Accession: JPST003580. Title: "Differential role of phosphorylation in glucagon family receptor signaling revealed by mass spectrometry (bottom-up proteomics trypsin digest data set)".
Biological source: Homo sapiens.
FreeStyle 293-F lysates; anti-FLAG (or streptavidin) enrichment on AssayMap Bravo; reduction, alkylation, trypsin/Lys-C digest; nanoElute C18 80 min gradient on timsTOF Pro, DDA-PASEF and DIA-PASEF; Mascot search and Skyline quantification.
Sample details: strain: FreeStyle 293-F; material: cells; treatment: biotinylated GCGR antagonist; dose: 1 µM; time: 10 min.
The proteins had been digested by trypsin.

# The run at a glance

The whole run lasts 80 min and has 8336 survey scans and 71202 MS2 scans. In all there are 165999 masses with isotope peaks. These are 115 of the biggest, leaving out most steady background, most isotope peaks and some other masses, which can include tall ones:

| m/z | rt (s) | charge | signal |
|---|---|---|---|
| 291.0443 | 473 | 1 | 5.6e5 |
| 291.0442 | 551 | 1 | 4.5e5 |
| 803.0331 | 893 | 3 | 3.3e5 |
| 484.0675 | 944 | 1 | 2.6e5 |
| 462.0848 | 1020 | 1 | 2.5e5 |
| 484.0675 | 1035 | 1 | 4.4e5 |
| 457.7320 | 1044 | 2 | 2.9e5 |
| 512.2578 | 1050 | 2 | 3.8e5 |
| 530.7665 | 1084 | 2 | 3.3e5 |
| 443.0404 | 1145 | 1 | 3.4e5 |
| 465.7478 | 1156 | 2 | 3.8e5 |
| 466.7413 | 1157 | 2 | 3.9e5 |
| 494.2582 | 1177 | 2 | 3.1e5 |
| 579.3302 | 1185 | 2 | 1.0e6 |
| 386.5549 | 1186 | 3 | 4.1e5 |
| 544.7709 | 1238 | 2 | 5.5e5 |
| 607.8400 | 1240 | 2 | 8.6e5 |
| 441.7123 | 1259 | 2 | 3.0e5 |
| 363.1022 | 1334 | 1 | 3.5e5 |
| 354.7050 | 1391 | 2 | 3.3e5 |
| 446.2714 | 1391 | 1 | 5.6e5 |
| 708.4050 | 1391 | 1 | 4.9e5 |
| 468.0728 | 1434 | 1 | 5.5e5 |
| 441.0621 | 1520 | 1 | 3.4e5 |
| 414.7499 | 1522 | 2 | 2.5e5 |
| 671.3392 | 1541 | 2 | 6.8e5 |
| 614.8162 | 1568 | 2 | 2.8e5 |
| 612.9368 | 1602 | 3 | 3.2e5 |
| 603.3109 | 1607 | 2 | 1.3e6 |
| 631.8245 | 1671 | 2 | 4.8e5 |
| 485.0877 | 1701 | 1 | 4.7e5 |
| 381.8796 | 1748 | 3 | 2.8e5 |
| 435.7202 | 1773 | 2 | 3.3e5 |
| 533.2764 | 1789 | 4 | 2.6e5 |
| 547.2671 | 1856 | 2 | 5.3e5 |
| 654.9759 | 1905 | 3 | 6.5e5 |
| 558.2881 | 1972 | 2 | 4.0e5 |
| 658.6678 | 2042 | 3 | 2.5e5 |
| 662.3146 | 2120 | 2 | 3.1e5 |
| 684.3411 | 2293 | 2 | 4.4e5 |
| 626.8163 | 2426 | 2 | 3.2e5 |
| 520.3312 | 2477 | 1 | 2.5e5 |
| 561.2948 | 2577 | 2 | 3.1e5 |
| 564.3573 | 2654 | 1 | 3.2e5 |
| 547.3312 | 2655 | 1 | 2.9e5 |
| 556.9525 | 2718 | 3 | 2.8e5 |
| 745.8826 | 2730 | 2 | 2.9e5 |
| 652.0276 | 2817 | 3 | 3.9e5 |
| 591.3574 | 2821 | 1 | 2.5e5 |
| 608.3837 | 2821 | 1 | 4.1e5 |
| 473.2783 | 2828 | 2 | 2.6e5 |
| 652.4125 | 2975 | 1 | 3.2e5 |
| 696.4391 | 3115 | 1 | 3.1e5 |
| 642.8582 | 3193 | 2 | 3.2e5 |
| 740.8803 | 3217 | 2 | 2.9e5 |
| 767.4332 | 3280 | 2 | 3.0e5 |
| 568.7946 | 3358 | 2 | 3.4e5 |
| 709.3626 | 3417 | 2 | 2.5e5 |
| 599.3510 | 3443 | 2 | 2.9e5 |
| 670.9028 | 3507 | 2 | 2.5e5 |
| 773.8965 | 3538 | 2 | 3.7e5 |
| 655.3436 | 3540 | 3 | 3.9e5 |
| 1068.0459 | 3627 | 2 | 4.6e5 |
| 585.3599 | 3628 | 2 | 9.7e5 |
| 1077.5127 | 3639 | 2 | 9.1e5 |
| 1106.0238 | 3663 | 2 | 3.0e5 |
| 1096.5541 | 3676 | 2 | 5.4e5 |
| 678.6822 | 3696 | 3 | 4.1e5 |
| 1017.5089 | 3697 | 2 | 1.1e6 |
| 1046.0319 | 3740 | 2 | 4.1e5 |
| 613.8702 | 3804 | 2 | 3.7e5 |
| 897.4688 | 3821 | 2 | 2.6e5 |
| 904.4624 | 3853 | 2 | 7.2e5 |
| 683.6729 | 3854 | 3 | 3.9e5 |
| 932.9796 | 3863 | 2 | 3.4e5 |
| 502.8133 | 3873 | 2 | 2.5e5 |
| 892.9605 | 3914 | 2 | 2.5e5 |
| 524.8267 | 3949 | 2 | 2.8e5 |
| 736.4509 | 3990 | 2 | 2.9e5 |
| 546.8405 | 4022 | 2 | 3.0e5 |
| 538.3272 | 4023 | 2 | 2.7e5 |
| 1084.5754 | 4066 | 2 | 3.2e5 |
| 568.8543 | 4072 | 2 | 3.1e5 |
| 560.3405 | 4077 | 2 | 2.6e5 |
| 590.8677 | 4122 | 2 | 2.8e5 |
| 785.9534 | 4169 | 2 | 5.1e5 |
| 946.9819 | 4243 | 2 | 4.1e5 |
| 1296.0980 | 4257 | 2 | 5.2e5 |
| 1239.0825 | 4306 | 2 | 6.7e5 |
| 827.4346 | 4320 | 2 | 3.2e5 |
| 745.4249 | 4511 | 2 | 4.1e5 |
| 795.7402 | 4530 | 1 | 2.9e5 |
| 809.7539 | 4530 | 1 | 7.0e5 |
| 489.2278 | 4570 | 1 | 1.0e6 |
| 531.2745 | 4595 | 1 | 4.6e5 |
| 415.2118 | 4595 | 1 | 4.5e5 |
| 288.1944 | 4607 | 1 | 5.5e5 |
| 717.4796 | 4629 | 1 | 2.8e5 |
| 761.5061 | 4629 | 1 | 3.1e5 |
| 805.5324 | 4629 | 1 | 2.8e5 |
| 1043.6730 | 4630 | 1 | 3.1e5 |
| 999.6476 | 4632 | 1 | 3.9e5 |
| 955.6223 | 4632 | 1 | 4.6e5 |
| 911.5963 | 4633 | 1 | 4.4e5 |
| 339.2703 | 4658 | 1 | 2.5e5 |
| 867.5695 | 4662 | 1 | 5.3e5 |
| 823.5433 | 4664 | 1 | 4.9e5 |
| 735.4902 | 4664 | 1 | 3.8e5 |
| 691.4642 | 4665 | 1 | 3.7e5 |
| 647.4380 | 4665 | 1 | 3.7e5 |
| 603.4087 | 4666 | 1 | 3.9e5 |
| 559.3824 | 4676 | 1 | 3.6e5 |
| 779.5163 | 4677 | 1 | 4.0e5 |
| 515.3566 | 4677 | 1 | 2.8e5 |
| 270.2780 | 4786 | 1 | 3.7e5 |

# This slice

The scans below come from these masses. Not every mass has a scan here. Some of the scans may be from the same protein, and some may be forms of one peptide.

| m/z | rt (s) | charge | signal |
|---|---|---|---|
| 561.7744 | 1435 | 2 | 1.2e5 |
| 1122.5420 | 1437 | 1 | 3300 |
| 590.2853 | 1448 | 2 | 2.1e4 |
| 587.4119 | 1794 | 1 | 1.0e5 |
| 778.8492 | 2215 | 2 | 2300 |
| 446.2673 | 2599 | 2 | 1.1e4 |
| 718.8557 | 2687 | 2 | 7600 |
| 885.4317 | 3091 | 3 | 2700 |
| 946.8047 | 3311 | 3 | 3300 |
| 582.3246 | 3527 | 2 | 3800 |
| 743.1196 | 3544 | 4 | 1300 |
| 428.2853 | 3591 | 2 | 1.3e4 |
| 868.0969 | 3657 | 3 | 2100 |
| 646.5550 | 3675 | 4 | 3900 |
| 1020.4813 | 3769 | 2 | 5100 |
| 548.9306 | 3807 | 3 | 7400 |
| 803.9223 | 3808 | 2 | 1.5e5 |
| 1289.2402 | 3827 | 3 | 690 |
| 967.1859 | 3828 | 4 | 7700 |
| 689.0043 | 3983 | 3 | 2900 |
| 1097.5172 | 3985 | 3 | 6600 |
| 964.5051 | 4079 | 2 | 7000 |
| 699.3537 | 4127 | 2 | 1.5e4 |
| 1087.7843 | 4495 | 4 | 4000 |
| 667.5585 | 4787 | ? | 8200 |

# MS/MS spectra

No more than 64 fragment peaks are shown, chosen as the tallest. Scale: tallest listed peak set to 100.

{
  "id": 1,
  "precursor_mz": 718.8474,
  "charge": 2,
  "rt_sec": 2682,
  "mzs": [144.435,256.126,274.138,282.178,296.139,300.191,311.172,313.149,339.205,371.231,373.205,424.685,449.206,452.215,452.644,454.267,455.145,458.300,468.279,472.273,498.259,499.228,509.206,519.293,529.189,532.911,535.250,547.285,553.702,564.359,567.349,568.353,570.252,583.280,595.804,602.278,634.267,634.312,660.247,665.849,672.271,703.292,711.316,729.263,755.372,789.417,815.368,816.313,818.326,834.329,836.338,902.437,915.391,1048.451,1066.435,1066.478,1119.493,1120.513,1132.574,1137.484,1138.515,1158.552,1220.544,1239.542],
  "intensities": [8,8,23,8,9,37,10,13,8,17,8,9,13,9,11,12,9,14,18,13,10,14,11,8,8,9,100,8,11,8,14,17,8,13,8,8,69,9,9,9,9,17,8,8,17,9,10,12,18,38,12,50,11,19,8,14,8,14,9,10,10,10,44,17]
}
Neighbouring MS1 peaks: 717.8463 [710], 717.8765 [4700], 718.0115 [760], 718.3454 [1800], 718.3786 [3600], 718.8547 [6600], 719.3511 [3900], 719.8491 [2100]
Match: VVTATLW[+31.9898]GEDADK - tentative
Peak annotations:
  256.126 int(TAT-H2O)
  274.138 int(TAT)
  282.178 b3-H2O
  300.191 b3
  371.231 b4
  373.205 int(VTAT)
  454.267 b5-H2O
  472.273 b5
  567.349 b6-H2O
  634.267 y6
  834.329 y7-H2O
  1048.451 y9-H2O
  1066.478 y9
  1119.493 y10-H2O
  1137.484 y10
  1220.544 y11-H2O

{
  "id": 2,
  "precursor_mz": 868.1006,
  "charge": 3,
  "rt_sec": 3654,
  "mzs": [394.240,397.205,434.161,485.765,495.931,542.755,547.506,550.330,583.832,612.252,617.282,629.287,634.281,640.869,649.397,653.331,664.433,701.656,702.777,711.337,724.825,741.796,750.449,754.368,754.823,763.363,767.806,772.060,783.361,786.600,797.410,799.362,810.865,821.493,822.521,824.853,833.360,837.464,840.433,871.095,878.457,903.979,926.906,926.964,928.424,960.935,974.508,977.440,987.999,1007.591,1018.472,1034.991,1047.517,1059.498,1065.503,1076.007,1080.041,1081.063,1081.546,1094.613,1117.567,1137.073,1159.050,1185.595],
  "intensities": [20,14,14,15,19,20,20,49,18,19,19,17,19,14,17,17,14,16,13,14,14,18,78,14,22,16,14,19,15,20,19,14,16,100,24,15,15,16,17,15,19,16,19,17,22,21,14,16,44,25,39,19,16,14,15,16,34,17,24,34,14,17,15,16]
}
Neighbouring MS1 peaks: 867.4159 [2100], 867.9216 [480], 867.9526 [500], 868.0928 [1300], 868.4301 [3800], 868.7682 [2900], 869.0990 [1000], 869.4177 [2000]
Match: SENLGQGD[+57.0215]KPDYFSSVATVVYLR - speculative / SENLGQGDKPD[+57.0215]YFSSVATVVYLR - speculative / SENLGQGDK[+57.0215]PDYFSSVATVVYLR - speculative
Localization is not certain.
Peak annotations, assuming the first:
  550.330 y4
  612.252 b6-NH3
  629.287 b6
  649.397 y5
  750.449 y6
  754.823 b13++
  821.493 y7
  833.360 b15-NH3++
  926.906 b17++
  977.440 b18++
  1007.591 y9
  1018.472 b19-NH3++
  1065.503 b10-H2O
  1080.041 y19++
  1094.613 y10

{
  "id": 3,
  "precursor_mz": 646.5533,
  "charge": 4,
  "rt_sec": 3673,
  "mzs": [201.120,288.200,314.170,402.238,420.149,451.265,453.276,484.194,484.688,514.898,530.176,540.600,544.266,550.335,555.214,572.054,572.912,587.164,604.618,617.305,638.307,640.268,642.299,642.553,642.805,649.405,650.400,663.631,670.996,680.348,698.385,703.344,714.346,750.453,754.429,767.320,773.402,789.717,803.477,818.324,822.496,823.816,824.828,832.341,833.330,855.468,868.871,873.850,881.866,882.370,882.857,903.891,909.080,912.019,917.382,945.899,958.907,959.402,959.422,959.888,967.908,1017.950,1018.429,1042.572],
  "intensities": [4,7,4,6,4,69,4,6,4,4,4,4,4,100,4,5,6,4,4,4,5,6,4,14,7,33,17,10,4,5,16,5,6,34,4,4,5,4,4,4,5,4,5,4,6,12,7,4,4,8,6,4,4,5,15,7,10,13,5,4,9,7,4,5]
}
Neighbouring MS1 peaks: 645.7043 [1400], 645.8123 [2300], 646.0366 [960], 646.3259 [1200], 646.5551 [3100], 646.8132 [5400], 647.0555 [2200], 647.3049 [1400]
Match: SENLGQGDKPDYFSSVATVVYLR and a calcium ion in place of two protons (+37.947 Da), position not fixed by the fragments - tentative
Peak annotations:
  288.200 y2
  402.238 y7-H2O++
  451.265 y3
  484.194 b9++
  550.335 y4
  642.299 precursor-NH3++++
  649.405 y5
  750.453 y6
  803.477 y7-H2O
  823.816 b15-NH3++
  832.341 b15++
  881.866 b16++
  917.382 b17++
  958.907 b18-H2O++
  959.402 b18-NH3++
  967.908 b18++

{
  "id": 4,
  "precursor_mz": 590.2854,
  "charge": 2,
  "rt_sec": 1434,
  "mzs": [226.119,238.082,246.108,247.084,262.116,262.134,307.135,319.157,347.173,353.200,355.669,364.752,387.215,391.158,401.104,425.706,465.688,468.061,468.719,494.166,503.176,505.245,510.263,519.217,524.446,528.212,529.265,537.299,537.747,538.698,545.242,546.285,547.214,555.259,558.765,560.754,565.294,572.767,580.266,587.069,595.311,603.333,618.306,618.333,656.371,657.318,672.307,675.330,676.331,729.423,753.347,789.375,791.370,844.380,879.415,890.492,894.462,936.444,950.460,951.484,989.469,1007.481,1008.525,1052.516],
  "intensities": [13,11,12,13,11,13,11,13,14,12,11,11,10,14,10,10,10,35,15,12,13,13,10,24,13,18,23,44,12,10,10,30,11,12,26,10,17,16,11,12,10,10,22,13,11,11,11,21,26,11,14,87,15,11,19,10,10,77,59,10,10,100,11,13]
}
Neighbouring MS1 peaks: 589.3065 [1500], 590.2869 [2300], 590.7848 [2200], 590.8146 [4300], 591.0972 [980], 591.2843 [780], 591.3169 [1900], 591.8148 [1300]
Match: ATAFNEQVD[+57.0215]K - fair
Peak annotations:
  226.119 b3-H2O
  319.157 y2
  468.719 y7++
  505.245 b5
  519.217 int(FNEQ)
  529.265 y4-NH3
  546.285 y4
  657.318 y5-H2O
  675.330 y5
  789.375 y6
  844.380 b8-NH3
  936.444 y7
  989.469 y8-H2O
  1007.481 y8

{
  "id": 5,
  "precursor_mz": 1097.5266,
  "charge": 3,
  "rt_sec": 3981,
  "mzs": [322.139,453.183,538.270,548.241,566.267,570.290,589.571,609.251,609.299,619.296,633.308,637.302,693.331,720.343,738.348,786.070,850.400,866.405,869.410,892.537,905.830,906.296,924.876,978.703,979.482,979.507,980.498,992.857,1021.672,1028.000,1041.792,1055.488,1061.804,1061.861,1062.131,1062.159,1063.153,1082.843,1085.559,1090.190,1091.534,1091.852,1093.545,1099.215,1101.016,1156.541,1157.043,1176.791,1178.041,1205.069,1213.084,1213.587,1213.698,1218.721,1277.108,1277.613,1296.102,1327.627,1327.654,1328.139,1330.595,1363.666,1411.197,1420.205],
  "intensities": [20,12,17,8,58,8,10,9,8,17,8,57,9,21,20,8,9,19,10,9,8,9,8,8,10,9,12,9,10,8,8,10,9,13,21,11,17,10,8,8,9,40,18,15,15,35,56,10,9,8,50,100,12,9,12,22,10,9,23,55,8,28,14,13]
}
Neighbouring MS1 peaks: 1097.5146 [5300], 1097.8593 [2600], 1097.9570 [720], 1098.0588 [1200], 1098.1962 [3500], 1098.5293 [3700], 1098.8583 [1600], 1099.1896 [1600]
Match: SSFMLATQLNPLVEEEQLSSNC[+57.0215]VC[+57.0215]QIHR - good
Peak annotations:
  322.139 b3
  453.183 b4
  538.270 a5
  566.267 b5
  619.296 b6-H2O
  637.302 b6
  720.343 b7-H2O
  738.348 b7
  866.405 b8
  979.482 b9
  1091.534 precursor-H2O+++
  1091.852 precursor-NH3+++
  1093.545 b10
  1156.541 y19++
  1157.043 y19++ isotope
  1213.084 y20++
  1213.587 y20++ isotope
  1277.108 y21++
  1277.613 y21++ isotope
  1327.627 y22++
  1411.197 y24-NH3++

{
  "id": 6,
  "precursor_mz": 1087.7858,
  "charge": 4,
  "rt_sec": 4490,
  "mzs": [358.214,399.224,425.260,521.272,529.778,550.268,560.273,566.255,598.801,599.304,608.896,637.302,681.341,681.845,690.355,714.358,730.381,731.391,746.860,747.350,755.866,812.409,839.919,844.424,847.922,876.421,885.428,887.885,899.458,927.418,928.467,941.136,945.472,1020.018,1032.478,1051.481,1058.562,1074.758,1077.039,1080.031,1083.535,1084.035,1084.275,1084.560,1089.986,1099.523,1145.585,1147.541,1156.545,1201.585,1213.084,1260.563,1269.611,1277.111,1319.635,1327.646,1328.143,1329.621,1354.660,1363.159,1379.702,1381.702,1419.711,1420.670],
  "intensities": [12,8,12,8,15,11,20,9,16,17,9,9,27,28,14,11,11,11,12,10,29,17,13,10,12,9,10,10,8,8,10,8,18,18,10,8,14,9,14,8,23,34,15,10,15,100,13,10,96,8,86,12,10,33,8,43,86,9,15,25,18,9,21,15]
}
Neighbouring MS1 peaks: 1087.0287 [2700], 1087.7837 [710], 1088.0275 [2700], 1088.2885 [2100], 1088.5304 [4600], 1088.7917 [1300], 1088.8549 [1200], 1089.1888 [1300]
Compared with scan 5, this peptide measures about 1057.56 Da heavier. Recurring here: that scan's y19++, y20++, y21++ and y22++. Shifted by that mass: that scan's b3 to 1379.702 (b13 here).
Match: LLMSDGLNTLSSFMLATQLNPLVEEEQLSSNC[+57.0215]VC[+57.0215]QIHR - good
Peak annotations:
  358.214 b3
  425.260 y3
  560.273 b5
  730.381 b7
  812.409 y6
  844.424 b8
  885.428 y22+++
  945.472 b9
  1058.562 b10
  1083.535 precursor-NH3++++
  1099.523 y18++
  1145.585 b11
  1147.541 y19-H2O++
  1156.545 y19++
  1213.084 y20++
  1260.563 y10
  1277.111 y21++
  1327.646 y22++
  1328.143 y22++ isotope
  1354.660 y23-NH3++
  1363.159 y23++
  1379.702 b13
  1419.711 y24++

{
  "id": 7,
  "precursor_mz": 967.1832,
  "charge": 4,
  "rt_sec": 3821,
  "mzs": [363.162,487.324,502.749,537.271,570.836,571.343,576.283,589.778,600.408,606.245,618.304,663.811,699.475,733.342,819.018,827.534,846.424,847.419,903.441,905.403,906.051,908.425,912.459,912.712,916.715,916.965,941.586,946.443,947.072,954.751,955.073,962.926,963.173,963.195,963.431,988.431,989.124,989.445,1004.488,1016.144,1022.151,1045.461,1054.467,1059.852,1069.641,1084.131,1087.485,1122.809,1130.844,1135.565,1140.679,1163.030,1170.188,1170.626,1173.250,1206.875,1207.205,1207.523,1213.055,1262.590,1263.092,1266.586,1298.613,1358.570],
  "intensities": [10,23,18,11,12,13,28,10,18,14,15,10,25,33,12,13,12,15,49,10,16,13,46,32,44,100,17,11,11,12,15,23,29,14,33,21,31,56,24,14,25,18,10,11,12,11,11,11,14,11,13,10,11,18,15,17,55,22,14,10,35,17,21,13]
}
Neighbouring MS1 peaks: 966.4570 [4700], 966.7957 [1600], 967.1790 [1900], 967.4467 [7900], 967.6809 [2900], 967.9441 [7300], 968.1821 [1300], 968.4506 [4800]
Match: TFNNETSVMPC[+57.0215]EDDHHLPTVQFDFTGIDDLENK - good
Peak annotations:
  363.162 b3
  502.749 y9++
  576.283 y10++
  606.245 b5
  618.304 y5
  733.342 y6
  846.424 y7
  903.441 y8
  954.751 b24+++
  962.926 precursor-NH3++++
  963.173 precursor-NH3++++ isotope
  963.431 precursor-NH3++++ 2nd isotope
  988.431 b25+++
  1004.488 y9
  1087.485 y28+++
  1266.586 y11

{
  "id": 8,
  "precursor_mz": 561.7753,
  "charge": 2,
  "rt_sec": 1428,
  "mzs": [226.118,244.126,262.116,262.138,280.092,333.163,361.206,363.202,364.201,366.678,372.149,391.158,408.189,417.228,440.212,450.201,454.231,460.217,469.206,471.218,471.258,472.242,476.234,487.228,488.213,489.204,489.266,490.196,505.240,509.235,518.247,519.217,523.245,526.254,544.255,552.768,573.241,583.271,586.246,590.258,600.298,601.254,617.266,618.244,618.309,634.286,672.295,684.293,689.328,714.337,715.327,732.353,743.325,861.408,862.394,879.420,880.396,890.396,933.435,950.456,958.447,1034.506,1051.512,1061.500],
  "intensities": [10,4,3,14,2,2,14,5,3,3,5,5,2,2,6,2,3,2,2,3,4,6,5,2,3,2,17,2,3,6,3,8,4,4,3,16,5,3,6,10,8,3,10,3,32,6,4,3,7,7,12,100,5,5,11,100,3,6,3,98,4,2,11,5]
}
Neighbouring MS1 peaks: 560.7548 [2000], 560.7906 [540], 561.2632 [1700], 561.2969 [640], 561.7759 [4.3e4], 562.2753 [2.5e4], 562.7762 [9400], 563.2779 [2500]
Match: ATAFNEQVDK - firm
Peak annotations:
  226.118 b3-H2O
  244.126 b3
  262.116 int(FN)
  262.138 y2
  361.206 y3
  366.678 y6++
  372.149 int(NEQ)
  391.158 int(FNE)
  440.212 y7++
  471.218 int(NEQV)
  471.258 y4-H2O
  472.242 y4-NH3
  487.228 b5-H2O
  488.213 b5-NH3
  489.266 y4
  505.240 b5
  519.217 int(FNEQ)
  526.254 y9++
  552.768 precursor-H2O++
  600.298 y5-H2O
  617.266 b6-NH3
  618.309 y5
  634.286 b6
  714.337 y6-H2O
  715.327 y6-NH3
  732.353 y6
  861.408 b8
  862.394 y7-NH3
  879.420 y7
  933.435 y8-NH3
  950.456 y8
  1051.512 y9

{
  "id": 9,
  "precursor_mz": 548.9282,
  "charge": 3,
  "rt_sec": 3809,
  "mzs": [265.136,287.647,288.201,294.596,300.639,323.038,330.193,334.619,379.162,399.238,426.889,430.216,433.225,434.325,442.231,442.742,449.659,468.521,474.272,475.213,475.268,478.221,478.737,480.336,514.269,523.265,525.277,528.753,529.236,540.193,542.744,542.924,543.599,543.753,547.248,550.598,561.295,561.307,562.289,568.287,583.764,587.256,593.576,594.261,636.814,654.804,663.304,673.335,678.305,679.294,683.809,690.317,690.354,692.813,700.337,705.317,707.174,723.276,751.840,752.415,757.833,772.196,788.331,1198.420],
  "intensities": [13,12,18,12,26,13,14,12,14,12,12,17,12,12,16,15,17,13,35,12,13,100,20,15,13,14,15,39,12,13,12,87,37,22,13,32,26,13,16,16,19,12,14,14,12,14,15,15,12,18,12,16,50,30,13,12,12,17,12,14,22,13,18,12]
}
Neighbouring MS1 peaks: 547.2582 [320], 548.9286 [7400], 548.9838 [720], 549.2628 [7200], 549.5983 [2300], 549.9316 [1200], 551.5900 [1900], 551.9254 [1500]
Match: LFSLELVDESGEIR + a calcium ion in place of two protons (+37.947 Da) (site open) - tentative
Peak annotations:
  288.201 y2
  542.924 precursor-H2O+++
  561.295 y5
  683.809 y12-H2O++
  692.813 y12++
  757.833 y13-NH3++
  788.331 y7-NH3

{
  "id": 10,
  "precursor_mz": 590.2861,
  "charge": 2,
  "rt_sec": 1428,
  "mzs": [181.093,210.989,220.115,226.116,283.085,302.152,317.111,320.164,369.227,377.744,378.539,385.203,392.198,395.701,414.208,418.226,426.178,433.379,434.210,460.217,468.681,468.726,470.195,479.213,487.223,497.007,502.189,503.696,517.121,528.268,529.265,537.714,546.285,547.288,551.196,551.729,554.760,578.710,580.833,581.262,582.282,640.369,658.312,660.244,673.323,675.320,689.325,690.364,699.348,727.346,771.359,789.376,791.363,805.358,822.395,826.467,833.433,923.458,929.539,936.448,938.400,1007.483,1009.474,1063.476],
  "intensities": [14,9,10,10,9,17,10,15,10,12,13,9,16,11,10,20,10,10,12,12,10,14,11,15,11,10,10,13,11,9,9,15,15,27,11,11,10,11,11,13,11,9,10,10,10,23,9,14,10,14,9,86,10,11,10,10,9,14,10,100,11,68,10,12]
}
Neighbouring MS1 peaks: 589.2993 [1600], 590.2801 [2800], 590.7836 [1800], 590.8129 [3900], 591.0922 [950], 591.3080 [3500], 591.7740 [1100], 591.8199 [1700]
Against scan 8, this peptide measures about 57.02 Da heavier. Moved by the same mass: that scan's y3 to 418.226, y4 to 546.285, y5 to 675.320, y6 to 789.376, y7 to 936.448.
Match: ATAFNEQVD[+57.0215]K - fair
Peak annotations:
  226.116 b3-H2O
  418.226 y3
  460.217 y7-NH3++
  468.726 y7++
  487.223 b5-H2O
  528.268 y4-H2O
  529.265 y4-NH3
  546.285 y4
  554.760 y9++
  658.312 y5-NH3
  675.320 y5
  771.359 y6-H2O
  789.376 y6
  936.448 y7
  1007.483 y8

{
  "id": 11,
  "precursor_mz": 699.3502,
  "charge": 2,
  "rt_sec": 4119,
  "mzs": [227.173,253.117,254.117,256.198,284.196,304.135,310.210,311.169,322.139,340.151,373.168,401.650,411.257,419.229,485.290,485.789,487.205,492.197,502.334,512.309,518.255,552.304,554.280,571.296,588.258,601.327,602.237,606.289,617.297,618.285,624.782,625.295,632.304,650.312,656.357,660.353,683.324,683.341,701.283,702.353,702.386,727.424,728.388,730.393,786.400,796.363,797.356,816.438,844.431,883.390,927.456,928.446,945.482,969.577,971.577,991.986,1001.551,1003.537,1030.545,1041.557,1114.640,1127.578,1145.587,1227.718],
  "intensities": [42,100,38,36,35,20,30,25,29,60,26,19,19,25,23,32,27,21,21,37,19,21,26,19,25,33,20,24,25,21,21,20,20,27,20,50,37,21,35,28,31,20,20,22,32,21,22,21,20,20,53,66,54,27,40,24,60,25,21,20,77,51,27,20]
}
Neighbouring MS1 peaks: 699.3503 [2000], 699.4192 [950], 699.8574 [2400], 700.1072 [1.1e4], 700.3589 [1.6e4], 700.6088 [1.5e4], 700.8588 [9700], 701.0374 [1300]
Relative to scan 6, this peptide measures about 2950.43 Da lighter. Recurring here: scan 6's b7, b8, b9 and b11.
Match: LLMSDGLNTLSSF - firm
Peak annotations:
  227.173 b2
  253.117 y2
  322.139 y3-H2O
  340.151 y3
  554.280 y5
  617.297 b6
  650.312 y6-H2O
  702.386 a7
  730.393 b7
  844.431 b8
  927.456 b9-H2O
  928.446 b9-NH3
  945.482 b9
  1127.578 b11-H2O
  1145.587 b11

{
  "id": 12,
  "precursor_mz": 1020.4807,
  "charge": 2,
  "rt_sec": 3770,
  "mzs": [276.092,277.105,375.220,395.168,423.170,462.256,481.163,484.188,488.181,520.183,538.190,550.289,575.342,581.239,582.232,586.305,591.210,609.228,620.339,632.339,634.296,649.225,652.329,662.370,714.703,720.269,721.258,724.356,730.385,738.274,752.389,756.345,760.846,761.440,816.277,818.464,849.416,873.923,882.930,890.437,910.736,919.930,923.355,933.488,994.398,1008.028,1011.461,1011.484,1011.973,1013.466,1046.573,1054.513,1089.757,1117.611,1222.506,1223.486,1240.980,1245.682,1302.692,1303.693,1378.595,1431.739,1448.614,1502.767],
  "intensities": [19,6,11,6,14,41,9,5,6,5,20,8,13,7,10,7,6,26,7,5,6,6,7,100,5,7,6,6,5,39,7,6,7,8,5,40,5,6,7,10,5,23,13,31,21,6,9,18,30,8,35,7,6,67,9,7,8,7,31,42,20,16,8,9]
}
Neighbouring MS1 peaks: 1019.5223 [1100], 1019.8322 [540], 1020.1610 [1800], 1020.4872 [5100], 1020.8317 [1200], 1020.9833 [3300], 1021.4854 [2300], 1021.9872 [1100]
Match: GW[+31.9898]FDAEGQALDGVSISDLK - good
Peak annotations:
  375.220 y3
  395.168 a3
  423.170 b3
  462.256 y4
  520.183 b4-H2O
  538.190 b4
  575.342 y5
  581.239 a5
  591.210 b5-H2O
  609.228 b5
  662.370 y6
  720.269 b6-H2O
  738.274 b6
  761.440 y7
  818.464 y8
  873.923 y17-H2O++
  882.930 y17++
  923.355 b8
  933.488 y9
  994.398 b9
  1011.484 precursor-H2O++
  1011.973 precursor-NH3++
  1046.573 y10
  1117.611 y11
  1222.506 b11
  1245.682 y12
  1302.692 y13
  1303.693 y13 isotope
  1378.595 b13
  1431.739 y14
  1448.614 b14-NH3
  1502.767 y15

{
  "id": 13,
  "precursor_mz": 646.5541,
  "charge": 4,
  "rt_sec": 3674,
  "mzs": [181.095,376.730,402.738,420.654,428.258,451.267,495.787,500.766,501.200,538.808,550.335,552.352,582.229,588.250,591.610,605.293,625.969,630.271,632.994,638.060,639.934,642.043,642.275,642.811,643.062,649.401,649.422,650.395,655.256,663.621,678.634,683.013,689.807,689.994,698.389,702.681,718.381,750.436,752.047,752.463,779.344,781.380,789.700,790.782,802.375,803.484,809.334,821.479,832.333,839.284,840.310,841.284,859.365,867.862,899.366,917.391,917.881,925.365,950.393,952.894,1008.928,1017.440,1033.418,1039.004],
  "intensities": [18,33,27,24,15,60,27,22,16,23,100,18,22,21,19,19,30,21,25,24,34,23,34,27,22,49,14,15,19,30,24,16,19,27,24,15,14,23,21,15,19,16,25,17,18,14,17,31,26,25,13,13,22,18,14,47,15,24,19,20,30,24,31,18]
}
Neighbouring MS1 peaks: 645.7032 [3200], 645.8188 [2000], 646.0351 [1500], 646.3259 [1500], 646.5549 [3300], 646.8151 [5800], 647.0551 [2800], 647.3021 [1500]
Match: SENLGQGDKPDYFSSVATVVYLR + a calcium ion in place of two protons (+37.947 Da) (site open) - tentative
Peak annotations:
  402.738 y7-NH3++
  451.267 y3
  495.787 y9-NH3++
  538.808 y10-H2O++
  550.335 y4
  642.043 precursor-H2O++++
  649.401 y5
  803.484 y7-H2O
  821.479 y7
  832.333 b15++
  839.284 b8
  917.391 b17++
  1008.928 b19-NH3++
  1017.440 b19++

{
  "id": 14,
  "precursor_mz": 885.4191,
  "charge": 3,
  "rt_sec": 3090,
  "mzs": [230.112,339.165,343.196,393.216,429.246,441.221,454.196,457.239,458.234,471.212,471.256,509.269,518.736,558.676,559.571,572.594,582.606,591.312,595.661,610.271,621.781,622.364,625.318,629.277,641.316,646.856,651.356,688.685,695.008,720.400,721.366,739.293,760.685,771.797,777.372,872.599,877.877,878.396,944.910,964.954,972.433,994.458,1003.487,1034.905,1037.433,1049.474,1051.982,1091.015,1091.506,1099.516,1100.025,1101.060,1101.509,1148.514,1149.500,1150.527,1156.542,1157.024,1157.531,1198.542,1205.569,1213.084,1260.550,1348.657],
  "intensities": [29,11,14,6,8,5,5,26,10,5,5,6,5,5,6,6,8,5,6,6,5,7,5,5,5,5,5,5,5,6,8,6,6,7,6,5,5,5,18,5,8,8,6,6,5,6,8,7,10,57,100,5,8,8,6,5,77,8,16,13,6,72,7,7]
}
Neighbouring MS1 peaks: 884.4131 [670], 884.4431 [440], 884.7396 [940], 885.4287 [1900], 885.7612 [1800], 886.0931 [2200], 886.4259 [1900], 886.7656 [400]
Compared with scan 6, the neutral mass is about 1693.88 Da lighter. Recurring here: that scan's y10, y18++, y19++ and y20++.
Match: TQLNPLVEEEQLSSNC[+57.0215]VC[+57.0215]QIHR - good
Peak annotations:
  230.112 b2
  343.196 b3
  429.246 a4
  457.239 b4
  621.781 y10-H2O++
  944.910 y15++
  972.433 y7
  994.458 y16++
  1091.015 y18-NH3++
  1099.516 y18++
  1100.025 y18++ isotope
  1156.542 y19++
  1213.084 y20++
  1260.550 y10

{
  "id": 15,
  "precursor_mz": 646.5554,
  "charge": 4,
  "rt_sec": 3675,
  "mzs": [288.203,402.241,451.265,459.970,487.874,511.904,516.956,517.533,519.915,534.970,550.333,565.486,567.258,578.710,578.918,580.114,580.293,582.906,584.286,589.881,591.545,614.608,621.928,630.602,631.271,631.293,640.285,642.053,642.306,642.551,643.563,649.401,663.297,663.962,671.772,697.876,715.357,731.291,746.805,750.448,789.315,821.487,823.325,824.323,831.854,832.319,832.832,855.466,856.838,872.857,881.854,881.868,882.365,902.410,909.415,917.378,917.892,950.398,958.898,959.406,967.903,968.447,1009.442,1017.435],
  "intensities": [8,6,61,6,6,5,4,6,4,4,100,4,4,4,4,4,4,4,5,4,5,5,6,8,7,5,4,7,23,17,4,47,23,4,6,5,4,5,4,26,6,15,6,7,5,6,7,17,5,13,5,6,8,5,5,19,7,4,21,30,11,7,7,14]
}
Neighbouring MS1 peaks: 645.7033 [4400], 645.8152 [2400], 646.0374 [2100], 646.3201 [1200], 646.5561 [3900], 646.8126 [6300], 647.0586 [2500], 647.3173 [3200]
Match: SENLGQGDKPDYFSSVATVVYLR plus a calcium ion in place of two protons (+37.947 Da), site not determined - tentative
Peak annotations:
  288.203 y2
  402.241 y7-H2O++
  451.265 y3
  550.333 y4
  642.053 precursor-H2O++++
  642.306 precursor-NH3++++
  642.551 precursor-NH3++++ isotope
  649.401 y5
  671.772 b12++
  750.448 y6
  821.487 y7
  823.325 b15-H2O++
  832.319 b15++
  872.857 b16-H2O++
  881.868 b16++
  882.365 b16++ isotope
  917.378 b17++
  958.898 b18-H2O++
  959.406 b18-NH3++
  967.903 b18++
  1017.435 b19++

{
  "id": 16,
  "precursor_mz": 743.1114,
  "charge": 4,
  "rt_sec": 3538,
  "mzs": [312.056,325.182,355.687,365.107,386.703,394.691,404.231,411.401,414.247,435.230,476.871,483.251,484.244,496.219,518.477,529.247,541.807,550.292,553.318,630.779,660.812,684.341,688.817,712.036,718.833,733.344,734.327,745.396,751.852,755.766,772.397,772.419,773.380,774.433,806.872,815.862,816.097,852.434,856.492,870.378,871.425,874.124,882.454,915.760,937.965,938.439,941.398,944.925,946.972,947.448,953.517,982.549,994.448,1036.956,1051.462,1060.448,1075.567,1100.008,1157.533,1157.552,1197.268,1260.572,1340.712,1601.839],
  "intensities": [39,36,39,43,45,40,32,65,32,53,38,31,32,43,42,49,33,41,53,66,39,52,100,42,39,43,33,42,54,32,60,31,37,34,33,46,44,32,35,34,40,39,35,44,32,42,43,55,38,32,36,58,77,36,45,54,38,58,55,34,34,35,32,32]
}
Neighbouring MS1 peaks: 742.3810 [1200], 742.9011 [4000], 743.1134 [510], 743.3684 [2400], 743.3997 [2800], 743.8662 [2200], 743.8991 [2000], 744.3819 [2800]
Match: MLATQLNPLVEEEQLSSNC[+57.0215]VC[+57.0215]QIHR - good
Peak annotations:
  553.318 y4
  630.779 y10++
  733.344 y18+++
  772.397 b7
  806.872 y13-H2O++
  815.862 y13++
  852.434 b8-NH3
  944.925 y15++
  982.549 b9
  994.448 y16++

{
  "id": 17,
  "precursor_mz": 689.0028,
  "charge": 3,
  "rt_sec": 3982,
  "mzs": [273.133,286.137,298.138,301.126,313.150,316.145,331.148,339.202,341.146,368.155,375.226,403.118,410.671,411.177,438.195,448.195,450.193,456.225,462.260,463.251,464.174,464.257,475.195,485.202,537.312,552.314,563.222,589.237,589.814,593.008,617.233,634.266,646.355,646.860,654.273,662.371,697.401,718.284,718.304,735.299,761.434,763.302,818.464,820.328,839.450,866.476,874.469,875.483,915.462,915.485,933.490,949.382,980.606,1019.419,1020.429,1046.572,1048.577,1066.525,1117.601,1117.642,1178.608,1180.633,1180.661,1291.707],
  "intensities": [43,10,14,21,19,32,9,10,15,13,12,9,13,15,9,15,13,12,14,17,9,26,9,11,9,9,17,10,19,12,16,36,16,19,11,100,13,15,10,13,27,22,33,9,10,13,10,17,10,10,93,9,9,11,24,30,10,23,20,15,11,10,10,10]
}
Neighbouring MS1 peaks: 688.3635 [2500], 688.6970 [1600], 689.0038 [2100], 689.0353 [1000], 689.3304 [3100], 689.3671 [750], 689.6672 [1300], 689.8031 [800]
Relative to scan 12, this peptide measures about 25.04 Da heavier. Shared peaks include scan 12's y3, y4, y6, y7, y8, y9, y10 and y11. Moved by the same mass: that scan's b4 to 563.222, b5 to 634.266, b6 to 763.302, b9 to 1019.419.
Match: [+57.0215]-GWFDAEGQALDGVSISDLK - fair
Peak annotations:
  273.133 a2
  286.137 int(LDG)
  301.126 b2
  375.226 y3
  448.195 b3
  462.260 y4
  563.222 b4
  634.266 b5
  662.371 y6
  761.434 y7
  763.302 b6
  818.464 y8
  820.328 b7
  915.485 y9-H2O
  933.490 y9
  1019.419 b9
  1046.572 y10
  1117.601 y11

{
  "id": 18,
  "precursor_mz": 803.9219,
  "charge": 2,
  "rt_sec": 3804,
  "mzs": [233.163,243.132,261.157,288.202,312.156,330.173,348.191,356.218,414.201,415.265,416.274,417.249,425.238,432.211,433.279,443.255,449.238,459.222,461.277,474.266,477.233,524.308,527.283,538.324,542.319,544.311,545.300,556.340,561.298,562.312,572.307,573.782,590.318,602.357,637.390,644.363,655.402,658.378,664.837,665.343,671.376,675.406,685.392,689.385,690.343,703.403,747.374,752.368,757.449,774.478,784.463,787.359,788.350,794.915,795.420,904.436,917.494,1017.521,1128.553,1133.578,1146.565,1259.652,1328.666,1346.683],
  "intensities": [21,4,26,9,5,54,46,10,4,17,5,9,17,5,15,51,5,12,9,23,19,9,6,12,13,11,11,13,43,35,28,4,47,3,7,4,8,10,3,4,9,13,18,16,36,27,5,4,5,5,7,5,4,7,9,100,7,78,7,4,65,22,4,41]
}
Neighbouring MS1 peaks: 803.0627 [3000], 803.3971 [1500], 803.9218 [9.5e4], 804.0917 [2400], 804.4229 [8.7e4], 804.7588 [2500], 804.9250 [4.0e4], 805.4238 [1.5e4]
Match: LFSLELVDESGEIR - firm
Peak annotations:
  233.163 a2
  243.132 int(LE)
  261.157 b2
  288.202 y2
  348.191 b3
  356.218 int(LEL)
  417.249 y3
  433.279 a4
  461.277 b4
  474.266 y4
  477.233 int(FSLE)
  561.298 y5
  572.307 b5-H2O
  573.782 y10++
  590.318 b5
  664.837 y12-H2O++
  665.343 y12-H2O++ isotope
  675.406 a6
  685.392 b6-H2O
  690.343 y6
  703.403 b6
  747.374 y13++
  784.463 b7-H2O
  787.359 y7-H2O
  788.350 y7-NH3
  794.915 precursor-H2O++
  795.420 precursor-NH3++
  904.436 y8
  917.494 b8
  1017.521 y9
  1128.553 y10-H2O
  1133.578 b10
  1146.565 y10
  1259.652 y11
  1328.666 y12-H2O
  1346.683 y12

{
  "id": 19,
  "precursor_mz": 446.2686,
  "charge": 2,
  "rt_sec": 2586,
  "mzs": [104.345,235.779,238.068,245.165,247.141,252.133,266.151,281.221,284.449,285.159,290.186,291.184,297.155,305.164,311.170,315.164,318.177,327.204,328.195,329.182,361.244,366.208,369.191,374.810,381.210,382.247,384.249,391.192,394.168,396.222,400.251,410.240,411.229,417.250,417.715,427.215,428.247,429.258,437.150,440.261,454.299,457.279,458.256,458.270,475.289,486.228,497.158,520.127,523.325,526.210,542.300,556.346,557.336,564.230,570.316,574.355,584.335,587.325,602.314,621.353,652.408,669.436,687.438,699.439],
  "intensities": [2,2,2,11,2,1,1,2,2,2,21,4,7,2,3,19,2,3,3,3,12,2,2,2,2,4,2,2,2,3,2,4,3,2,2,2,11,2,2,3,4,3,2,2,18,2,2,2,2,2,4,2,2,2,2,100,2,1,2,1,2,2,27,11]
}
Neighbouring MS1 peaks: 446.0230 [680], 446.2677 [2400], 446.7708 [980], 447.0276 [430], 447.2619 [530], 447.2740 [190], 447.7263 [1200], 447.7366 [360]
Match: [+57.0215]-FIVNTLK - fair
Peak annotations:
  290.186 a2
  297.155 int(VNT-H2O)
  311.170 int(NTL-H2O)
  315.164 int(VNT)
  318.177 b2
  327.204 int(IVN)
  329.182 int(NTL)
  361.244 y3
  417.250 b3
  428.247 int(IVNT)
  457.279 y4-H2O
  458.256 y4-NH3
  475.289 y4
  556.346 y5-H2O
  574.355 y5
  669.436 y6-H2O
  687.438 y6

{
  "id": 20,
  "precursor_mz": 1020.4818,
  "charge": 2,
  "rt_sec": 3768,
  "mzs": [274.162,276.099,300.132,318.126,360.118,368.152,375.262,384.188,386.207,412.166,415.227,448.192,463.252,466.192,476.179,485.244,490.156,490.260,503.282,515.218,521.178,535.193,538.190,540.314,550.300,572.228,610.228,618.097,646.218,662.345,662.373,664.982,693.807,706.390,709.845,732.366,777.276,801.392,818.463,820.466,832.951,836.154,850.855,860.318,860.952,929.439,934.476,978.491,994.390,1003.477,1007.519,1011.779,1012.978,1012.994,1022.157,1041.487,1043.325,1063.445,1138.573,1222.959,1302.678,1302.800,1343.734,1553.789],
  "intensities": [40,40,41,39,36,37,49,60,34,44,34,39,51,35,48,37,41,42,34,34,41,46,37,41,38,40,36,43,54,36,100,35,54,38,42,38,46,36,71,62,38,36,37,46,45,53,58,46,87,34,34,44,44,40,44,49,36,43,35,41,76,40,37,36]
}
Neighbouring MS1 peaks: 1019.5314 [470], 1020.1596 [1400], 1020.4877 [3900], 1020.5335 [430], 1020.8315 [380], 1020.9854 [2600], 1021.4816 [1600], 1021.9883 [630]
Match: GW[+31.9898]FDAEGQALDGVSISDLK - tentative
Peak annotations:
  276.099 b2
  538.190 b4
  550.300 y11-H2O++
  662.373 y6
  777.276 b7-H2O
  818.463 y8
  994.390 b9
  1302.678 y13

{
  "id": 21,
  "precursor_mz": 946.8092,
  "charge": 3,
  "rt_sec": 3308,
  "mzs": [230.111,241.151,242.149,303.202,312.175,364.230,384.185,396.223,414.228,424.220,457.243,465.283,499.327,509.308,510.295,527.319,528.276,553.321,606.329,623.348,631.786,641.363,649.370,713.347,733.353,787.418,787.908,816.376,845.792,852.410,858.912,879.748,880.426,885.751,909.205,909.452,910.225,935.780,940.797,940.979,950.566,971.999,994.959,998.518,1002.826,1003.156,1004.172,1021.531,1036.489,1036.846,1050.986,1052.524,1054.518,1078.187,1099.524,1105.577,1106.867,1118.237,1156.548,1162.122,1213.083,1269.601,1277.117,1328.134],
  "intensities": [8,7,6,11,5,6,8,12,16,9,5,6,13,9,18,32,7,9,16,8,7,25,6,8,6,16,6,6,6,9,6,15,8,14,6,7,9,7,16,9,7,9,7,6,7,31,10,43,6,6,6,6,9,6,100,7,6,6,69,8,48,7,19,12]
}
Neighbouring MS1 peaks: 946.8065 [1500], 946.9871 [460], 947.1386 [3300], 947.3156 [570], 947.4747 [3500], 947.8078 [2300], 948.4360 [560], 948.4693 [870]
Relative to scan 14, the neutral mass is about 184.17 Da heavier. Shared peaks include that scan's y18++, y19++ and y20++.
Match: LATQLNPLVEEEQLSSNC[+57.0215]VC[+57.0215]QIHR - good
Peak annotations:
  242.149 int(QL)
  312.175 y2
  396.223 b4-H2O
  414.228 b4
  457.243 int(TQLN)
  499.327 a5
  509.308 b5-H2O
  510.295 b5-NH3
  527.319 b5
  553.321 y4
  623.348 b6-H2O
  641.363 b6
  713.347 y5
  940.797 precursor-H2O+++
  950.566 b9
  1050.986 y17++
  1099.524 y18++
  1156.548 y19++
  1213.083 y20++
  1277.117 y21++

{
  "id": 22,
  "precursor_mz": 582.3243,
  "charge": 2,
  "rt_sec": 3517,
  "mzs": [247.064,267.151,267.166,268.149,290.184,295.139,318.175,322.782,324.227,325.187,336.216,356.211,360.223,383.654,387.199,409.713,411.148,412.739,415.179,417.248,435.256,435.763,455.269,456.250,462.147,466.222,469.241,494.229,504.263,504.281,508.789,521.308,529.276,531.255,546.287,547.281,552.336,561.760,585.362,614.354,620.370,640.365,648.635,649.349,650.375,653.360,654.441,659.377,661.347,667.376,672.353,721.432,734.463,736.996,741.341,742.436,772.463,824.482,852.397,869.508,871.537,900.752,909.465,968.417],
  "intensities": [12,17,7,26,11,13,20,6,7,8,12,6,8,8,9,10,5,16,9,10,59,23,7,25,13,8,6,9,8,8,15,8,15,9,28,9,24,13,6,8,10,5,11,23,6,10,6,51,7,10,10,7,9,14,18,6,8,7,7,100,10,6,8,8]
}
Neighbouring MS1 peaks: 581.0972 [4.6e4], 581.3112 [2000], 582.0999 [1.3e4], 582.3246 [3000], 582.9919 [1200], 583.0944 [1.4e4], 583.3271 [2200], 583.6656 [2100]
Match: FFPLIE[+57.0215]VNK - tentative / FFPLIEVNK[+57.0215] - speculative
Localization is not certain.
Peak annotations, assuming the first:
  267.151 a2
  295.139 b2
  324.227 int(PLI)
  360.223 y3
  435.256 y7++
  508.789 y8++
  546.287 y4
  659.377 y5
  772.463 y6
  869.508 y7

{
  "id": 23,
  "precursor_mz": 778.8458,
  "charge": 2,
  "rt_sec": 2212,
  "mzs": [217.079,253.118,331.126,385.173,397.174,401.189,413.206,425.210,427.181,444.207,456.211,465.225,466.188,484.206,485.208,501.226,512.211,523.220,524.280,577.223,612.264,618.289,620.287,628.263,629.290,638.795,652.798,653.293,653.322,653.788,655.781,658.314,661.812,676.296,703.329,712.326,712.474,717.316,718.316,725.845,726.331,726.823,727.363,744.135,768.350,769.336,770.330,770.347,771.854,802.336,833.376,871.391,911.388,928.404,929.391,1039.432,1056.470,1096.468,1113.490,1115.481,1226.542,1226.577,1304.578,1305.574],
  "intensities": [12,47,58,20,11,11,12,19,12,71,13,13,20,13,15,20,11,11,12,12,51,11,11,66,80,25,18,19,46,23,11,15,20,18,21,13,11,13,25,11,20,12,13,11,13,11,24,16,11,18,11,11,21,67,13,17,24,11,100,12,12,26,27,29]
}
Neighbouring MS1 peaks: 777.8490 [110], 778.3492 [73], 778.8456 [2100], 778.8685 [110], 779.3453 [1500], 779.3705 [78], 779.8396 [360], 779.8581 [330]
Match: SENLGQGDKPDYFS - firm
Peak annotations:
  217.079 b2
  253.118 y2
  331.126 b3
  427.181 b4-NH3
  444.207 b4
  456.211 b9-H2O++
  465.225 b9++
  484.206 b5-NH3
  501.226 b5
  523.220 int(PDYF)
  612.264 b6-NH3
  628.263 y5
  629.290 b6
  652.798 b12++
  661.812 y12-H2O++
  717.316 b13-H2O++
  726.331 b13++
  726.823 y13-NH3++
  770.330 precursor-NH3++
  871.391 y7
  911.388 y8-NH3
  928.404 y8
  1039.432 y9-NH3
  1056.470 y9
  1096.468 y10-NH3
  1113.490 y10
  1226.577 y11
  1304.578 b12
  1305.574 b12 isotope

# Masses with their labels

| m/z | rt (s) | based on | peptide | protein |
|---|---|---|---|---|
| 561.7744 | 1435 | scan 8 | ATAFNEQVDK | RPA1 |
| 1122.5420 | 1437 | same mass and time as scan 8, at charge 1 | ATAFNEQVDK | RPA1 |
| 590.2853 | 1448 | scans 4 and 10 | ATAFNEQVD[+57.0215]K (uncertain) | RPA1, if the peptide is right |
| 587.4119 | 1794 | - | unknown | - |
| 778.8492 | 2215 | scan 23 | SENLGQGDKPDYFS | RPA1 |
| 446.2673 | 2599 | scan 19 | [+57.0215]-FIVNTLK (uncertain) | RPA1 (or a close relative), if the peptide is right |
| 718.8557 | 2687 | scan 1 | VVTATLW[+31.9898]GEDADK (only a guess) | RPA1, if the peptide is right |
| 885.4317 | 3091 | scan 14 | TQLNPLVEEEQLSSNC[+57.0215]VC[+57.0215]QIHR | RPA1 |
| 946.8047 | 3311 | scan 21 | LATQLNPLVEEEQLSSNC[+57.0215]VC[+57.0215]QIHR | RPA1 |
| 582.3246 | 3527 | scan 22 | FFPLIE[+57.0215]VNK (uncertain) | RPA1, if the peptide is right |
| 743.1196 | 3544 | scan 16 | MLATQLNPLVEEEQLSSNC[+57.0215]VC[+57.0215]QIHR | RPA1 |
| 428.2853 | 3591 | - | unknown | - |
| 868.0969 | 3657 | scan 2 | SENLGQGD[+57.0215]KPDYFSSVATVVYLR (only a guess) | RPA1, if the peptide is right |
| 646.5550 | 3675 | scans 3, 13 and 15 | SENLGQGDKPDYFSSVATVVYLR plus a calcium ion in place of two protons (+37.947 Da), site not determined (only a guess) | RPA1, if the peptide is right |
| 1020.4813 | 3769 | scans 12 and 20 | GW[+31.9898]FDAEGQALDGVSISDLK | RPA1 |
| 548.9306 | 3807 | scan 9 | LFSLELVDESGEIR with a calcium ion in place of two protons (+37.947 Da) (unlocalised) (only a guess) | RPA1, if the peptide is right |
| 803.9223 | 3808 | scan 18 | LFSLELVDESGEIR | RPA1 |
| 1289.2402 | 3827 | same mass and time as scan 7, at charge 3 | TFNNETSVMPC[+57.0215]EDDHHLPTVQFDFTGIDDLENK | RPA1 |
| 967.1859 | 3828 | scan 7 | TFNNETSVMPC[+57.0215]EDDHHLPTVQFDFTGIDDLENK | RPA1 |
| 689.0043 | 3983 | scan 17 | [+57.0215]-GWFDAEGQALDGVSISDLK (uncertain) | RPA1, if the peptide is right |
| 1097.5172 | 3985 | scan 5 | SSFMLATQLNPLVEEEQLSSNC[+57.0215]VC[+57.0215]QIHR | RPA1 |
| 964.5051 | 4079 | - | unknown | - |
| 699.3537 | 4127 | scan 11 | LLMSDGLNTLSSF | RPA1 |
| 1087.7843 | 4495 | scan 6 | LLMSDGLNTLSSFMLATQLNPLVEEEQLSSNC[+57.0215]VC[+57.0215]QIHR | RPA1 |
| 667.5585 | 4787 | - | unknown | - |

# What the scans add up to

- Scans 5, 6, 7, 8, 11, 12, 14, 16, 18, 21 and 23: 11 peptides of Replication protein A 70 kDa DNA-binding subunit (RPA1, P27694). These scans cover residues 44-81, 221-244, 279-311, 413-431 and 450-463 of its 616 residues. Scans 1, 2, 3, 4, 9, 10, 13, 15, 17, 19, 20 and 22 may belong here too.